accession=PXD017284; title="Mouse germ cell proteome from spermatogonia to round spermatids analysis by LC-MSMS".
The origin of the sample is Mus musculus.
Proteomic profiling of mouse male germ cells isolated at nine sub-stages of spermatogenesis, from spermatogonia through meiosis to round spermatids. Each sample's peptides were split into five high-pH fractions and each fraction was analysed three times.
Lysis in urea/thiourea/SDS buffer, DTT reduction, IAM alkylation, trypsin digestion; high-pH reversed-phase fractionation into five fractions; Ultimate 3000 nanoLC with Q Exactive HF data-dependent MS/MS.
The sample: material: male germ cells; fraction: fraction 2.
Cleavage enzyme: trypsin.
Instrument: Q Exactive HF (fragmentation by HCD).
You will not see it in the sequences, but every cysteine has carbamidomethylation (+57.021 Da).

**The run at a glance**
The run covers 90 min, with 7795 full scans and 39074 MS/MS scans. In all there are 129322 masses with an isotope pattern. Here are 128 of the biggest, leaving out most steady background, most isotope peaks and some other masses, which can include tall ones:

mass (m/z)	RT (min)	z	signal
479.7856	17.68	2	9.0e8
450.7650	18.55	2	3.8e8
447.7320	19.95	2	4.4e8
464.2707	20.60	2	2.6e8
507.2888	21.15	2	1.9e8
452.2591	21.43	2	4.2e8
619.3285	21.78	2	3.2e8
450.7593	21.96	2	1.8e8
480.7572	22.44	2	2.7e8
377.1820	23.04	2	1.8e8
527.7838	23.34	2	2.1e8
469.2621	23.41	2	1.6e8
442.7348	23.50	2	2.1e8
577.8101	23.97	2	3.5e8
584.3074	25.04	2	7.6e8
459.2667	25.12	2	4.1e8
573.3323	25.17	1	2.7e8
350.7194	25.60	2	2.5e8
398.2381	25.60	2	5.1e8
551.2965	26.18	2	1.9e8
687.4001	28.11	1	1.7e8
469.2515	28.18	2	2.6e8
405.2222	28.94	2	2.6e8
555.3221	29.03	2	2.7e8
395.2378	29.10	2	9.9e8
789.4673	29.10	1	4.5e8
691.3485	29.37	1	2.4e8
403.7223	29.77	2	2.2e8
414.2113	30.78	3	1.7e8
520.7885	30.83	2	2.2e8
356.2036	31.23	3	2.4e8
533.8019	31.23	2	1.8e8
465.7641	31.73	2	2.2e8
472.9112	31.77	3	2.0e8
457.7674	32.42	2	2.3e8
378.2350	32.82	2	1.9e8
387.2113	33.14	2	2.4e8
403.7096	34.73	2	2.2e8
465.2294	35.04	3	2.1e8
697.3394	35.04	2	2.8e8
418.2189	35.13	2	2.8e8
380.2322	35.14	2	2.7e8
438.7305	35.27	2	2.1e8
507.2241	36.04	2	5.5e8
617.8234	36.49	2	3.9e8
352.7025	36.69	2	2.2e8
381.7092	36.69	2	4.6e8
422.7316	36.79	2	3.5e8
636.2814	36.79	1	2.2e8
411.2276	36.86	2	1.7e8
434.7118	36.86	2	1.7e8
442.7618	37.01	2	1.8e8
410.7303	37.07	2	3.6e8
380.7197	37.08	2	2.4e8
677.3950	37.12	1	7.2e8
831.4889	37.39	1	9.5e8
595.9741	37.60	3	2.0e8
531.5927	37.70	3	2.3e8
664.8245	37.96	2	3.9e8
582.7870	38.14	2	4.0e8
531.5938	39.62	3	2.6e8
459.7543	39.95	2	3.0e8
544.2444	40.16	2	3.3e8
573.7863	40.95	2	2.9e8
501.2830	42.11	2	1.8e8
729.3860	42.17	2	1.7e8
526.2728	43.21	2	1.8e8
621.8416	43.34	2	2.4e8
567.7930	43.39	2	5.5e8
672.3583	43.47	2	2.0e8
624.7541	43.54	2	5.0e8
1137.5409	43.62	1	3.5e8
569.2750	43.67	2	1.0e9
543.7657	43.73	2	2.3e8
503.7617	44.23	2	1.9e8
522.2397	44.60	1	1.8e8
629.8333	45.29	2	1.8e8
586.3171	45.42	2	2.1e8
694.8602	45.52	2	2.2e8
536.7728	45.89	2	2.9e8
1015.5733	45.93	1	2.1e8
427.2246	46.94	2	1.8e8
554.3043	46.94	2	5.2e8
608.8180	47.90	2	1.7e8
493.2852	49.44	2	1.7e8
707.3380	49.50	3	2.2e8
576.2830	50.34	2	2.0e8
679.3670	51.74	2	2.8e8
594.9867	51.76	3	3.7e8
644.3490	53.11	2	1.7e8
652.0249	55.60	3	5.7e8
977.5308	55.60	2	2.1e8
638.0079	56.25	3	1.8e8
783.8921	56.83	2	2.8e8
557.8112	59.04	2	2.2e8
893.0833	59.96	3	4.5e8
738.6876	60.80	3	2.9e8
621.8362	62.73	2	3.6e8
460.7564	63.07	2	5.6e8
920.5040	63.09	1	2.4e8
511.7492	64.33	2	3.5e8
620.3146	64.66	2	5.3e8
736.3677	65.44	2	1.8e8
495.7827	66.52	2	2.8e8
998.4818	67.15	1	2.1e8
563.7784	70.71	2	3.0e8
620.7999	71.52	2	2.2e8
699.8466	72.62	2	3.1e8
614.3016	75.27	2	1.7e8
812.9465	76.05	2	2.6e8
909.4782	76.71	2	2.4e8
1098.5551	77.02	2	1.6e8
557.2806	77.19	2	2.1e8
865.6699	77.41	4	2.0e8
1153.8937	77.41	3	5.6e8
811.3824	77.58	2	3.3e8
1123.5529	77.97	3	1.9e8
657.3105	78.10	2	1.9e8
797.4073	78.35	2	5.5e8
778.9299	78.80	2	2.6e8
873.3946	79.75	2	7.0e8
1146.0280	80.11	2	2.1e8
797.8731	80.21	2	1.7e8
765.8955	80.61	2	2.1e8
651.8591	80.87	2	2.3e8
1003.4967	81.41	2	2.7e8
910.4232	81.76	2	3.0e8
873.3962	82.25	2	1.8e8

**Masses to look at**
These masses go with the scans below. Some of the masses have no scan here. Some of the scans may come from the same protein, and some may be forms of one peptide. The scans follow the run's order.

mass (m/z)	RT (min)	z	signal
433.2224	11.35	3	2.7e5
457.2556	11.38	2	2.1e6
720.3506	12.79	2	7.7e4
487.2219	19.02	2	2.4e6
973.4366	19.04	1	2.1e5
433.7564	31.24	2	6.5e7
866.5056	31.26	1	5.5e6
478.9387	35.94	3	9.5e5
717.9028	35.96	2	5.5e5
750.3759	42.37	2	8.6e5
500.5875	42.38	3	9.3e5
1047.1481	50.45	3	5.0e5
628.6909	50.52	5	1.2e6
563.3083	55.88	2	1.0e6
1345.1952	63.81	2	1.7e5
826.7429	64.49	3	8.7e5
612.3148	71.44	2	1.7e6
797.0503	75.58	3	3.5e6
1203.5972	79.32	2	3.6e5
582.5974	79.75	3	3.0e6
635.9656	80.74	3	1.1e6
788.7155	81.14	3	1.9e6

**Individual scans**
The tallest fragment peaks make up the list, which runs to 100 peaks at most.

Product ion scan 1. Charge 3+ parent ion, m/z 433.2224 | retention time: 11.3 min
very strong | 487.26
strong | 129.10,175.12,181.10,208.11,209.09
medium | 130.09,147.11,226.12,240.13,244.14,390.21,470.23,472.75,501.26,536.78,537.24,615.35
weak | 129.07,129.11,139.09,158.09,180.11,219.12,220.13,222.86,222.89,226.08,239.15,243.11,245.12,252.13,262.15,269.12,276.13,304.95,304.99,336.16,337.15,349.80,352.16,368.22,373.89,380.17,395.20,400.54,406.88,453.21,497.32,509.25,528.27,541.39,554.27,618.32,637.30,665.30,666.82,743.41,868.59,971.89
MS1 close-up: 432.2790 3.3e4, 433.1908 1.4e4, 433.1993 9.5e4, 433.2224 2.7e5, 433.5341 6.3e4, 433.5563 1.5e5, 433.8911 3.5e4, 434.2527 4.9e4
Shortlist:
#1 QPAGSNQKPQSR 99%
Annotation:
m/z 487.26: y4
m/z 209.09: b2-NH3
m/z 175.12: y1
m/z 208.11: b2-H2O
m/z 615.35: y5
m/z 536.78: y10++
m/z 537.24: b6-H2O
m/z 390.21: y3
m/z 472.75: y8++
m/z 501.26: y9++
m/z 226.12: b2
m/z 244.14: y4++
m/z 470.23: y4-NH3
m/z 337.15: b4-NH3
m/z 336.16: b4-H2O
m/z 528.27: y10-NH3++
m/z 665.30: b7-H2O
m/z 743.41: y6
m/z 158.09: y1-NH3
m/z 129.11: imm(R)
m/z 262.15: y2
m/z 129.07: internal-AG
m/z 243.11: internal-NQ

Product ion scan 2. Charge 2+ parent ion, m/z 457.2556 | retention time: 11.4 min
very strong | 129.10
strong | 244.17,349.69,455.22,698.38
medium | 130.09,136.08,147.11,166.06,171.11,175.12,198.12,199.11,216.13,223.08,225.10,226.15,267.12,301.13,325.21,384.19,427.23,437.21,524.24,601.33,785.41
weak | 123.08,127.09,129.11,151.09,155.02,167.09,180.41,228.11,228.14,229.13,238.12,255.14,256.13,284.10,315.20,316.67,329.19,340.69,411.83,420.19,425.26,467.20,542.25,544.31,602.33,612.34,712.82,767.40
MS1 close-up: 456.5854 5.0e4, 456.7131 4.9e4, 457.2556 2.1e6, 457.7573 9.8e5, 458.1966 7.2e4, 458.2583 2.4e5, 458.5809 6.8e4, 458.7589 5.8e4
Shortlist:
#1 KSPGTQAPK 99%
Annotation:
m/z 129.10: y1-H2O
m/z 698.38: y7
m/z 455.22: internal-PGTQA
m/z 244.17: y2
m/z 349.69: y7++
m/z 785.41: y8
m/z 147.11: y1
m/z 130.09: y1-NH3
m/z 216.13: b2
m/z 601.33: y6
m/z 384.19: internal-PGTQ
m/z 198.12: b2-H2O
m/z 199.11: b2-NH3
m/z 226.15: y2-H2O
m/z 315.20: y3
m/z 340.69: y7-H2O++
m/z 767.40: b8
m/z 544.31: y5

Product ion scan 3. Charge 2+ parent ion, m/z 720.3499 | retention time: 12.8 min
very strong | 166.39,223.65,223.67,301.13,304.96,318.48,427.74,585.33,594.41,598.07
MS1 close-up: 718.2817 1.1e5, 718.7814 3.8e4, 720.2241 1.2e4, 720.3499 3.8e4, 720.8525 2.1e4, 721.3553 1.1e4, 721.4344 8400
Shortlist:
#1 HYTSHQTPNQVK 60%
Annotation:
m/z 301.13: b2
m/z 585.33: y5

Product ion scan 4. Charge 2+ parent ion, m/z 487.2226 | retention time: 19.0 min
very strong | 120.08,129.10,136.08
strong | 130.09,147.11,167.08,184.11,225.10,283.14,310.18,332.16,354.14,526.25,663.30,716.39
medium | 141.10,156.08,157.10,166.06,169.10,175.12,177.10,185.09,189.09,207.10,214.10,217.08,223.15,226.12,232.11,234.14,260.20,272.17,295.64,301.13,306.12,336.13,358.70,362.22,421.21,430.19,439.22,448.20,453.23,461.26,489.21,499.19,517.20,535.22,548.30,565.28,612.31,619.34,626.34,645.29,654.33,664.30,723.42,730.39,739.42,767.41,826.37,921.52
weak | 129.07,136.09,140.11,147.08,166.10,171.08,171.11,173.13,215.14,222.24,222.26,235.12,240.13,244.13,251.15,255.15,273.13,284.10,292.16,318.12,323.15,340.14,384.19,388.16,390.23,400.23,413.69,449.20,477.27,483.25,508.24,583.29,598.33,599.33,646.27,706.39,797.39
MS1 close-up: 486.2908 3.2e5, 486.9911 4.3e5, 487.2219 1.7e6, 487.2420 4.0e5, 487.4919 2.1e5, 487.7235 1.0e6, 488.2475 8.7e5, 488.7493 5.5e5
Shortlist:
#1 FYHSEYK 99%
Annotation:
m/z 136.08: imm(Y)
m/z 120.08: imm(F)
m/z 129.10: y1-H2O
m/z 147.11: y1
m/z 310.18: y2
m/z 130.09: y1-NH3
m/z 283.14: a2
m/z 526.25: y4
m/z 663.30: y5
m/z 225.10: internal-HS
m/z 332.16: y5++
m/z 354.14: internal-HSE
m/z 301.13: internal-YH
m/z 517.20: internal-YHSE
m/z 217.08: internal-SE
m/z 336.13: internal-HSE-H2O
m/z 448.20: b3
m/z 421.21: y3-H2O
m/z 645.29: y5-H2O
m/z 189.09: internal-SE-CO
m/z 826.37: y6
m/z 439.22: y3
m/z 430.19: b3-H2O
m/z 323.15: y5-H2O++
m/z 413.69: y6++
m/z 388.16: internal-YHS
m/z 292.16: y2-H2O
m/z 273.13: internal-YH-CO
m/z 508.24: y4-H2O

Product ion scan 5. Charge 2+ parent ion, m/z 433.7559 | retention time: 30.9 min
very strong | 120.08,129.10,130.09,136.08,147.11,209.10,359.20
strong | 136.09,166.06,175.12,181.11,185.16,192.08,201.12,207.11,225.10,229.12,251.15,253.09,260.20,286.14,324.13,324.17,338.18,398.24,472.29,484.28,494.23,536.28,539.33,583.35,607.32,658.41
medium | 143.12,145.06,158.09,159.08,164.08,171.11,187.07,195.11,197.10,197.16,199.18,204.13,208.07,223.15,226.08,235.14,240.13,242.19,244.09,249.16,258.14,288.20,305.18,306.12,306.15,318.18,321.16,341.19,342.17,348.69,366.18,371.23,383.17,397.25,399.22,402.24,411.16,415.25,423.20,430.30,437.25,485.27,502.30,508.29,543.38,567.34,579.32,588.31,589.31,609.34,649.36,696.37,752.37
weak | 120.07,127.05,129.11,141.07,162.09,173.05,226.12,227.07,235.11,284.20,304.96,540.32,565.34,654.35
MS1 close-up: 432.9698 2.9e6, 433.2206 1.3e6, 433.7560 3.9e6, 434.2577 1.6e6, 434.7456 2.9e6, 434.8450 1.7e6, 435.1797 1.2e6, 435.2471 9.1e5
Shortlist:
#1 AHDIGLLK 95%
#2 AHDGIILK 5%
Annotation, assuming the first:
m/z 129.10: y1-H2O
m/z 147.11: y1
m/z 209.10: b2
m/z 130.09: y1-NH3
m/z 260.20: y2
m/z 286.14: internal-DIG
m/z 494.23: b5
m/z 181.11: a2
m/z 658.41: y6
m/z 607.32: b6
m/z 398.24: y7++
m/z 324.13: b3
m/z 589.31: b6-H2O
m/z 399.22: internal-DIGL
m/z 242.19: y2-H2O
m/z 543.38: y5
m/z 430.30: y4
m/z 423.20: internal-HDIG
m/z 579.32: a6
m/z 306.12: b3-H2O
m/z 366.18: internal-HDI
m/z 284.20: internal-IGL

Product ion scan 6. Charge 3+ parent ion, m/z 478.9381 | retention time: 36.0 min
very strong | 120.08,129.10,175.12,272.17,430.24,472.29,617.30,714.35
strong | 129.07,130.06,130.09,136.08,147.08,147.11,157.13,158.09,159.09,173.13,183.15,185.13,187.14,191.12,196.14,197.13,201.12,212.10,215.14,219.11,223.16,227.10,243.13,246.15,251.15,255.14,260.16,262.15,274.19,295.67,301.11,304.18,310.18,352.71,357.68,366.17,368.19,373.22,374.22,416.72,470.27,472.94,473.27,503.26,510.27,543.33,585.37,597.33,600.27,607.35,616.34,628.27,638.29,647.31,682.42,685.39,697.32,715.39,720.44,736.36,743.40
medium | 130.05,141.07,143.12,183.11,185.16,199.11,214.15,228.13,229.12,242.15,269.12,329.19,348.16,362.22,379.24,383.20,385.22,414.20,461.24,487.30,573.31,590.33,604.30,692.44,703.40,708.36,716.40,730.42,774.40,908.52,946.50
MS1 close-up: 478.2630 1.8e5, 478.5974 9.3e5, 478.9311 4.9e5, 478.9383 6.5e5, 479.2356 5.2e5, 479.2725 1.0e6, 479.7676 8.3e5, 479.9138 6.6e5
Shortlist:
#1 QLERPEPLVTPR 99%
Annotation:
m/z 175.12: y1
m/z 272.17: y2
m/z 472.29: y4
m/z 736.36: b6-NH3
m/z 510.27: b4-NH3
m/z 255.14: y2-NH3
m/z 682.42: y6
m/z 473.27: p-H2O+++ M+1
m/z 472.94: p-H2O+++
m/z 373.22: y3
m/z 158.09: y1-NH3
m/z 368.19: b6-H2O++
m/z 585.37: y5
m/z 597.33: y10++
m/z 416.72: b7-H2O++
m/z 242.15: b2
m/z 214.15: a2
m/z 908.52: y8
m/z 228.13: y4-NH3++
m/z 946.50: b8-NH3
m/z 383.20: internal-ERP
Probably mixed in: KIHIDLPNEQAR [z=3] - y2 246.15, y3 374.22, b3 379.24, y4 503.26, b5 607.35, y5 617.30, y6 714.35, b6 720.44

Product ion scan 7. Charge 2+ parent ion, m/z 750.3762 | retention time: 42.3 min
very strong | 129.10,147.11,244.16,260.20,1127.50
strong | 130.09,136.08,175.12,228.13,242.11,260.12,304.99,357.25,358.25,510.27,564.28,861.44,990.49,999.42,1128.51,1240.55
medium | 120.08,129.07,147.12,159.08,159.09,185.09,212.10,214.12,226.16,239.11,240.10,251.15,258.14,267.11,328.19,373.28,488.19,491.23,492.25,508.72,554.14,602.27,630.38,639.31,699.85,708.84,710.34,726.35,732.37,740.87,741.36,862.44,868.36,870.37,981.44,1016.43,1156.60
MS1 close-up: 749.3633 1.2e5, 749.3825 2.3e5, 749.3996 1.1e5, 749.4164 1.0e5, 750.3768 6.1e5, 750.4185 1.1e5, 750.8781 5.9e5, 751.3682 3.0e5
Shortlist:
#1 TGTLHEACEQLLK 99%
Annotation:
m/z 129.10: y1-H2O
m/z 147.11: y1
m/z 260.20: y2
m/z 130.09: y1-NH3
m/z 260.12: b3
m/z 990.49: y8
m/z 861.44: y7
m/z 999.42: b9
m/z 242.11: b3-H2O
m/z 1240.55: b11
m/z 564.28: y9++
m/z 510.27: b5
m/z 159.08: b2
m/z 373.28: y3
m/z 870.37: b8
m/z 639.31: b6
m/z 251.15: internal-LH
m/z 710.34: b7
m/z 492.25: b5-H2O
m/z 699.85: y12++
m/z 630.38: y5

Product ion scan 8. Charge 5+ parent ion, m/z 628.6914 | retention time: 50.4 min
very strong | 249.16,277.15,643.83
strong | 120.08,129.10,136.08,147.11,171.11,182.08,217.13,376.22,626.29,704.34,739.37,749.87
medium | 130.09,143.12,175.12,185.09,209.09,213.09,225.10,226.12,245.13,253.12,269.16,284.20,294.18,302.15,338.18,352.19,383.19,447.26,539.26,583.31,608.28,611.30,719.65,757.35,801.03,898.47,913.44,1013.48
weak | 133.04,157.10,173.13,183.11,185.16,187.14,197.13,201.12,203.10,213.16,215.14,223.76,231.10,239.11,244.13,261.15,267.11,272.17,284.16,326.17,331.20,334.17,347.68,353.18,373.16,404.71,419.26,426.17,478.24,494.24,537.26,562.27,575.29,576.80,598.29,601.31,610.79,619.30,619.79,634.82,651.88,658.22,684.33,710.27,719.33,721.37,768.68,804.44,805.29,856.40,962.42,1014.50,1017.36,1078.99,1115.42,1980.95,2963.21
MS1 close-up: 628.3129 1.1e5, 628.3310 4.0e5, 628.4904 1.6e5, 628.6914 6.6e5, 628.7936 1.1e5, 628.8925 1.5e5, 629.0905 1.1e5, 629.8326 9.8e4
Shortlist:
#1 TVHSSNLPFCGSSHEPDPTLRDPEAMTR with an M+1 precursor 90%
Annotation:
m/z 643.83: y11++
m/z 120.08: imm(F)
m/z 749.87: y13++
m/z 626.29: b6
m/z 704.34: y6
m/z 739.37: b7
m/z 175.12: y1
m/z 608.28: b6-H2O
m/z 338.18: b3
m/z 201.12: b2
m/z 173.13: a2
m/z 183.11: b2-H2O
m/z 133.04: imm(C(cam))
m/z 598.29: a6
m/z 426.17: internal-HSSN
m/z 634.82: y11-H2O++
m/z 721.37: b7-H2O
m/z 478.24: y4

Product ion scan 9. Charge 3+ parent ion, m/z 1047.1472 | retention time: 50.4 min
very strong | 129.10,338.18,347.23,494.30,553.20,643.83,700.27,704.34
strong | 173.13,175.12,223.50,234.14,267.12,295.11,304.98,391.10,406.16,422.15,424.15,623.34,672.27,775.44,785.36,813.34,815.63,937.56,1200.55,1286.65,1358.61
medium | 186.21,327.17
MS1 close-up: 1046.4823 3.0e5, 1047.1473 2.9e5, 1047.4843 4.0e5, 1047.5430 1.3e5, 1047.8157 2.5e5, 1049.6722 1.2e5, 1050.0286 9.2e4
Shortlist:
#1 TVHSSNLPFCGSSHEPDPTLRDPEAMTR with an M+1 precursor 60%
Annotation:
m/z 643.83: y11++
m/z 704.34: y6
m/z 338.18: b3
m/z 175.12: y1
m/z 1286.65: y11
m/z 1200.55: b11
m/z 173.13: a2

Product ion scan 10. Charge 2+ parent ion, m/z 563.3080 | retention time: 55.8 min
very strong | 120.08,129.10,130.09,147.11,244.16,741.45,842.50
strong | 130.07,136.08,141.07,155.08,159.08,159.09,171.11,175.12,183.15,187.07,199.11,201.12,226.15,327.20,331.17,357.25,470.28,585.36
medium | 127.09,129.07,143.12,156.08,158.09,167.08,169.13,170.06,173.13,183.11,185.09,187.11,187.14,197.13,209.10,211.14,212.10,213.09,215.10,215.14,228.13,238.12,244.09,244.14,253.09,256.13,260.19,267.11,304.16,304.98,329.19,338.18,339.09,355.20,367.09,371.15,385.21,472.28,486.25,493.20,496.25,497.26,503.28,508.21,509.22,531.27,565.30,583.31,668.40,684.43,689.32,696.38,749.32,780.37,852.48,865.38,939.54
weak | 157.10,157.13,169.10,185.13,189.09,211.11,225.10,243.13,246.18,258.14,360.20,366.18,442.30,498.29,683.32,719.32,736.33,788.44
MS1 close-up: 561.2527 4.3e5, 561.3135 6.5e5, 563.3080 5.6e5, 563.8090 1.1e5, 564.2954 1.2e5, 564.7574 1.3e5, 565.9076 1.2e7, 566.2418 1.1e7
Shortlist:
#1 ADPTGVLDLPK 99%
Annotation:
m/z 244.16: y2
m/z 129.10: y1-H2O
m/z 147.11: y1
m/z 741.45: y7
m/z 842.50: y8
m/z 130.09: y1-NH3
m/z 159.08: a2
m/z 357.25: y3
m/z 470.28: y9++
m/z 187.07: b2
m/z 585.36: y5
m/z 226.15: y2-H2O
m/z 385.21: internal-GVLD
m/z 583.31: internal-PTGVLD
m/z 939.54: y9
m/z 472.28: y4
m/z 256.13: a3
m/z 355.20: internal-PTGV
m/z 371.15: internal-DPTG
m/z 684.43: y6
m/z 258.14: internal-TGV

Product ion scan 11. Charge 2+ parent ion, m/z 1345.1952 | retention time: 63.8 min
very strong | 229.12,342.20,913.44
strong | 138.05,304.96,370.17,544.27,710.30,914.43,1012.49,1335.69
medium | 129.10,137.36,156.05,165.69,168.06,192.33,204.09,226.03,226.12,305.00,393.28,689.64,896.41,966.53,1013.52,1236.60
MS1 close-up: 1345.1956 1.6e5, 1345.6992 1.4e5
Shortlist:
#1 DLIVPTGNPQDGKDLIVPTGNPQDGK with an M+1 precursor 60%
Annotation:
m/z 913.44: y9
m/z 229.12: b2
m/z 342.20: b3
m/z 544.27: y5
m/z 1335.69: b13
m/z 1012.49: y10
m/z 370.17: internal-PTGN
m/z 896.41: y9-NH3
m/z 129.10: y1-H2O
m/z 226.12: internal-PQ

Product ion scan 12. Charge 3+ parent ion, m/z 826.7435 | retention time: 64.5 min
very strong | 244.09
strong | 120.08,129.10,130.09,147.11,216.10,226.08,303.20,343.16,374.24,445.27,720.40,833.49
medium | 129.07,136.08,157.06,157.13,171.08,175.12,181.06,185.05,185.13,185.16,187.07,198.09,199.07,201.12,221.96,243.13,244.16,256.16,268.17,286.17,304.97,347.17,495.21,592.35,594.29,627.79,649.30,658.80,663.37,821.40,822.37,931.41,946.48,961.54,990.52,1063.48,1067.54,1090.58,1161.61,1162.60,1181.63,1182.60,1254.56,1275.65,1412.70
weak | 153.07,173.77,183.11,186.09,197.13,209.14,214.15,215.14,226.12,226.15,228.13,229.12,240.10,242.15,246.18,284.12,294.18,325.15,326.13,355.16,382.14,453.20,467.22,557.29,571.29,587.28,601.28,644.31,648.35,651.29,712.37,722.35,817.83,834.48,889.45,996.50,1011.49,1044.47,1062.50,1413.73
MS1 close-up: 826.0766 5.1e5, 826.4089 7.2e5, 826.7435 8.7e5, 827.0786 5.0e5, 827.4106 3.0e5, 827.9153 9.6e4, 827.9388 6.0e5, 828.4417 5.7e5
Shortlist:
#1 NEVLEDHVQHNAEQLGAFAAGVK with an M+2 precursor 99%
Annotation:
m/z 244.09: b2
m/z 343.16: b3
m/z 216.10: a2
m/z 129.10: y1-H2O
m/z 720.40: y8
m/z 147.11: y1
m/z 226.08: b2-H2O
m/z 120.08: imm(F)
m/z 374.24: y4
m/z 833.49: y9
m/z 130.09: y1-NH3
m/z 445.27: y5
m/z 303.20: y3
m/z 1067.54: y20++
m/z 1161.61: y12
m/z 592.35: y6
m/z 243.13: internal-LE
m/z 1090.58: y11
m/z 286.17: y3-NH3
m/z 822.37: b14++
m/z 663.37: y7
m/z 129.07: internal-GA
m/z 946.48: y18++
m/z 201.12: internal-EV-CO
m/z 961.54: y10
m/z 649.30: b11-H2O++
m/z 347.17: internal-GAFA
m/z 1412.70: y14
m/z 186.09: internal-NA
m/z 246.18: y2
m/z 601.28: b10++
m/z 215.14: internal-LE-CO
m/z 326.13: b3-NH3
m/z 228.13: internal-VQ
m/z 382.14: internal-EDH
m/z 242.15: internal-QL
m/z 229.12: internal-EV
m/z 325.15: b3-H2O

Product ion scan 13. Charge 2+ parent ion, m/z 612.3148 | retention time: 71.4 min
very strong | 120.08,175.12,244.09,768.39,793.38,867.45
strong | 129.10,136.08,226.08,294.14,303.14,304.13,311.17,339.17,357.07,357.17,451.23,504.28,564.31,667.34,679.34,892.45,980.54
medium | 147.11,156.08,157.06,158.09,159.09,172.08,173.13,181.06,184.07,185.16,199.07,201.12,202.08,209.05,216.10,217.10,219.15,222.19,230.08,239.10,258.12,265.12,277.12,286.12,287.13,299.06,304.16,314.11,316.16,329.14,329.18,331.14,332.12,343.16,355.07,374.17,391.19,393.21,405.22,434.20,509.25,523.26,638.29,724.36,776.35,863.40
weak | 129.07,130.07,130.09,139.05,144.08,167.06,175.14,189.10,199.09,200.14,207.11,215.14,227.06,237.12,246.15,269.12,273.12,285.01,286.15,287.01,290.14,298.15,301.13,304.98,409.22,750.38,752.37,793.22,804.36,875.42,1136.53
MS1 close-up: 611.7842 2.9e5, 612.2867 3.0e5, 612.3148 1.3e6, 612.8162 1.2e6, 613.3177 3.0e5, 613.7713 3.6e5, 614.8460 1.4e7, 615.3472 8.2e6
Shortlist:
#1 ENIVTYLTDR 99%
Annotation:
m/z 768.39: y6
m/z 175.12: y1
m/z 244.09: b2
m/z 867.45: y7
m/z 226.08: b2-H2O
m/z 667.34: y5
m/z 504.28: y4
m/z 339.17: b3-H2O
m/z 980.54: y8
m/z 357.17: b3
m/z 136.08: imm(Y)
m/z 391.19: y3
m/z 201.12: internal-VT
m/z 158.09: y1-NH3
m/z 216.10: a2
m/z 374.17: y3-NH3
m/z 265.12: internal-TY
m/z 173.13: internal-VT-CO
m/z 329.18: a3
m/z 227.06: b2-NH3
m/z 215.14: internal-LT
m/z 237.12: internal-TY-CO
m/z 290.14: y2
m/z 273.12: y2-NH3
m/z 750.38: y6-H2O

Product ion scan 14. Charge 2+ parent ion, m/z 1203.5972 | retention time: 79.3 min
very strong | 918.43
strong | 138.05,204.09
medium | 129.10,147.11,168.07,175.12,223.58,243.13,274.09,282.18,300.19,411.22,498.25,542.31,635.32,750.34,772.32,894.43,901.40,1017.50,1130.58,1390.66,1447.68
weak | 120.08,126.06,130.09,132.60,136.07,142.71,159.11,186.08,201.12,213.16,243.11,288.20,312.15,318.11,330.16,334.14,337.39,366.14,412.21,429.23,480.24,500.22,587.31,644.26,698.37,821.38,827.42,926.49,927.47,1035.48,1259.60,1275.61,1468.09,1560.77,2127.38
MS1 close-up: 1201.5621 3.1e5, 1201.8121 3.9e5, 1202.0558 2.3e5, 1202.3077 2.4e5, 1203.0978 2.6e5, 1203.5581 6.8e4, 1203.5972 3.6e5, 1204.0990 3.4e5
Shortlist:
#1 LSVLESSELGMELVPADCSLQK with an M+1 precursor 95%
Annotation:
m/z 918.43: y8
m/z 1017.50: y9
m/z 1447.68: y13
m/z 282.18: b3-H2O
m/z 635.32: y5
m/z 300.19: b3
m/z 243.13: internal-LE
m/z 750.34: y6
m/z 1390.66: y12
m/z 901.40: y8-NH3
m/z 542.31: b5
m/z 147.11: y1
m/z 129.10: y1-H2O
m/z 1130.58: y10
m/z 429.23: internal-SVLE
m/z 330.16: internal-LES
m/z 312.15: internal-LES-H2O
m/z 1275.61: b12
m/z 1560.77: y14
m/z 201.12: b2
m/z 130.09: y1-NH3
m/z 821.38: y7
m/z 698.37: b7-H2O
m/z 318.11: internal-GME
m/z 827.42: b8-H2O
m/z 213.16: internal-VL

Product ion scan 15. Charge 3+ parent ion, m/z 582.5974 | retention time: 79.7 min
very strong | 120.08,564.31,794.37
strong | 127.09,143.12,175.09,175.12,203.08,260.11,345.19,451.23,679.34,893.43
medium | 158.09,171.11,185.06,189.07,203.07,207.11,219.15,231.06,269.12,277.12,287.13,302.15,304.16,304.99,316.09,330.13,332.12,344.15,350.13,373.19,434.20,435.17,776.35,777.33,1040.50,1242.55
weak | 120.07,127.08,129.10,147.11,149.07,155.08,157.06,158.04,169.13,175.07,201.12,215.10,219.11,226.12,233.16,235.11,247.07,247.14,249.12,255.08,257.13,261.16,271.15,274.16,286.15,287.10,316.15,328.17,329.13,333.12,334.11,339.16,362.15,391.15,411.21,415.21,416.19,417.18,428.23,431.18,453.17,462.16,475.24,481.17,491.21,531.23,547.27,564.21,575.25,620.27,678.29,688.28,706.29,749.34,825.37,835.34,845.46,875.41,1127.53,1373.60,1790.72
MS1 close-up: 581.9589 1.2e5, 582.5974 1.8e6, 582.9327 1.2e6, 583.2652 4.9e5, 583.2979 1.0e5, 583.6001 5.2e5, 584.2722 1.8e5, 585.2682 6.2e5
Shortlist: unidentified

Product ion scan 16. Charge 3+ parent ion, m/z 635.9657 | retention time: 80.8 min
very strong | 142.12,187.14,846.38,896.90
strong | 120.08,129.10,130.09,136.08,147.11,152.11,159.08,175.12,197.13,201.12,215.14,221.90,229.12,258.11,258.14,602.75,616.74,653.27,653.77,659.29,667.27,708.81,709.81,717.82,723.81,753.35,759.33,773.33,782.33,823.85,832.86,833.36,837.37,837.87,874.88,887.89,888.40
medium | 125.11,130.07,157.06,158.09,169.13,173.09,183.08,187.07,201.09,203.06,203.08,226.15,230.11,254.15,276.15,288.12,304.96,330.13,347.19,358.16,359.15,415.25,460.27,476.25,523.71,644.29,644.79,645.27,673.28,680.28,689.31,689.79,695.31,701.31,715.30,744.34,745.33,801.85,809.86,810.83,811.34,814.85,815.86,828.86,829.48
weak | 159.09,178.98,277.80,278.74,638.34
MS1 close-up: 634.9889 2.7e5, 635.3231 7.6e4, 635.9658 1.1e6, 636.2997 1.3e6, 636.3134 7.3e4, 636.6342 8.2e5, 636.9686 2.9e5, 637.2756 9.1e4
Shortlist:
#1 ITGEAFVQFASQELAEK + a calcium ion in place of two protons (+37.947 Da) (site open) 90%
Annotation:
m/z 187.14: a2
m/z 896.90: y16++
m/z 846.38: y15++
m/z 129.10: y1-H2O
m/z 888.40: y16-H2O++ M+1
m/z 120.08: imm(F)
m/z 130.09: y1-NH3
m/z 147.11: y1
m/z 215.14: b2
m/z 887.89: y16-H2O++
m/z 258.14: y2-H2O
m/z 837.87: y15-NH3++
m/z 837.37: y15-H2O++
m/z 753.35: y13++
m/z 159.08: internal-TG
m/z 258.11: internal-GEA
m/z 717.82: y12++
m/z 197.13: b2-H2O
m/z 347.19: y3
m/z 187.07: internal-GE
m/z 644.79: y11++ M+1
m/z 744.34: y13-H2O++
m/z 276.15: y2
m/z 254.15: b3-H2O
m/z 201.09: internal-EA
m/z 288.12: internal-TGE
m/z 183.08: internal-EA-H2O
m/z 460.27: y4
m/z 644.29: y11++
m/z 173.09: internal-EA-CO
m/z 359.15: internal-TGEA

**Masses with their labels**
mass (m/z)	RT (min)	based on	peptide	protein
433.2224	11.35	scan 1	QPAGSNQKPQSR	Nolc1
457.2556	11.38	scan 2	KSPGTQAPK	Nolc1
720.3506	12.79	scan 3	HYTSHQTPNQVK (uncertain)	Mastl, if the peptide is right
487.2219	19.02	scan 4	FYHSEYK	Nxf2
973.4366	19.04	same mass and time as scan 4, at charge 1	FYHSEYK	Nxf2
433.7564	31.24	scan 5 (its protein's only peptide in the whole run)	AHDIGLLK	Prss50 (rests on one peptide)
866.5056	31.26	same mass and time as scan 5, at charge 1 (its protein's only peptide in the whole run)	AHDIGLLK	Prss50 (rests on one peptide)
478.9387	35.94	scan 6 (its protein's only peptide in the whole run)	QLERPEPLVTPR	Adad2 (rests on one peptide)
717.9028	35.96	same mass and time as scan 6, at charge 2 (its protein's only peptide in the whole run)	QLERPEPLVTPR	Adad2 (rests on one peptide)
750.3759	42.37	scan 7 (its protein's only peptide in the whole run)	TGTLHEACEQLLK	Cog3 (rests on one peptide)
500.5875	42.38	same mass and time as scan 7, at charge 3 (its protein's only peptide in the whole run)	TGTLHEACEQLLK	Cog3 (rests on one peptide)
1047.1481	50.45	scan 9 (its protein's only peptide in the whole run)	TVHSSNLPFCGSSHEPDPTLRDPEAMTR with an M+1 precursor (uncertain)	Prss50, if the peptide is right (rests on one peptide)
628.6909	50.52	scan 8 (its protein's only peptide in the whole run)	TVHSSNLPFCGSSHEPDPTLRDPEAMTR with an M+1 precursor	Prss50 (rests on one peptide)
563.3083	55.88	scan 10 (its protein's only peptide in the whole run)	ADPTGVLDLPK	E2f4 (rests on one peptide)
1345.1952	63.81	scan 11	DLIVPTGNPQDGKDLIVPTGNPQDGK with an M+1 precursor (uncertain)	Nxf2, if the peptide is right
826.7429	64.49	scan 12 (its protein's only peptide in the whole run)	NEVLEDHVQHNAEQLGAFAAGVK with an M+2 precursor	Cog3 (rests on one peptide)
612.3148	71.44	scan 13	ENIVTYLTDR	Mastl
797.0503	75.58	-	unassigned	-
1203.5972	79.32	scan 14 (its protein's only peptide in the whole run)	LSVLESSELGMELVPADCSLQK with an M+1 precursor	Tex19.2 (rests on one peptide)
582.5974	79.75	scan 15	unassigned	-
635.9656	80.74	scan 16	ITGEAFVQFASQELAEK with a calcium ion in place of two protons (+37.947 Da); the site is not settled	Hnrnpf
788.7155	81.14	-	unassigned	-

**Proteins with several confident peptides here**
- Scans 1 and 2: 2 peptides of Nucleolar and coiled-body phosphoprotein 1 (Nolc1, E9Q5C9). These scans cover residues 311-319 and 414-425 of its 702 residues.
- Scans 5 and 8: 2 peptides of Probable threonine protease PRSS50 (Prss50, Q8BLH5). These scans cover residues 149-176 and 258-265 of its 439 residues. Scan 9 may belong here too.
- Scans 7 and 12: 2 peptides of Conserved oligomeric Golgi complex subunit 3 (Cog3, Q8CI04). These scans cover residues 161-173 and 424-446 of its 820 residues.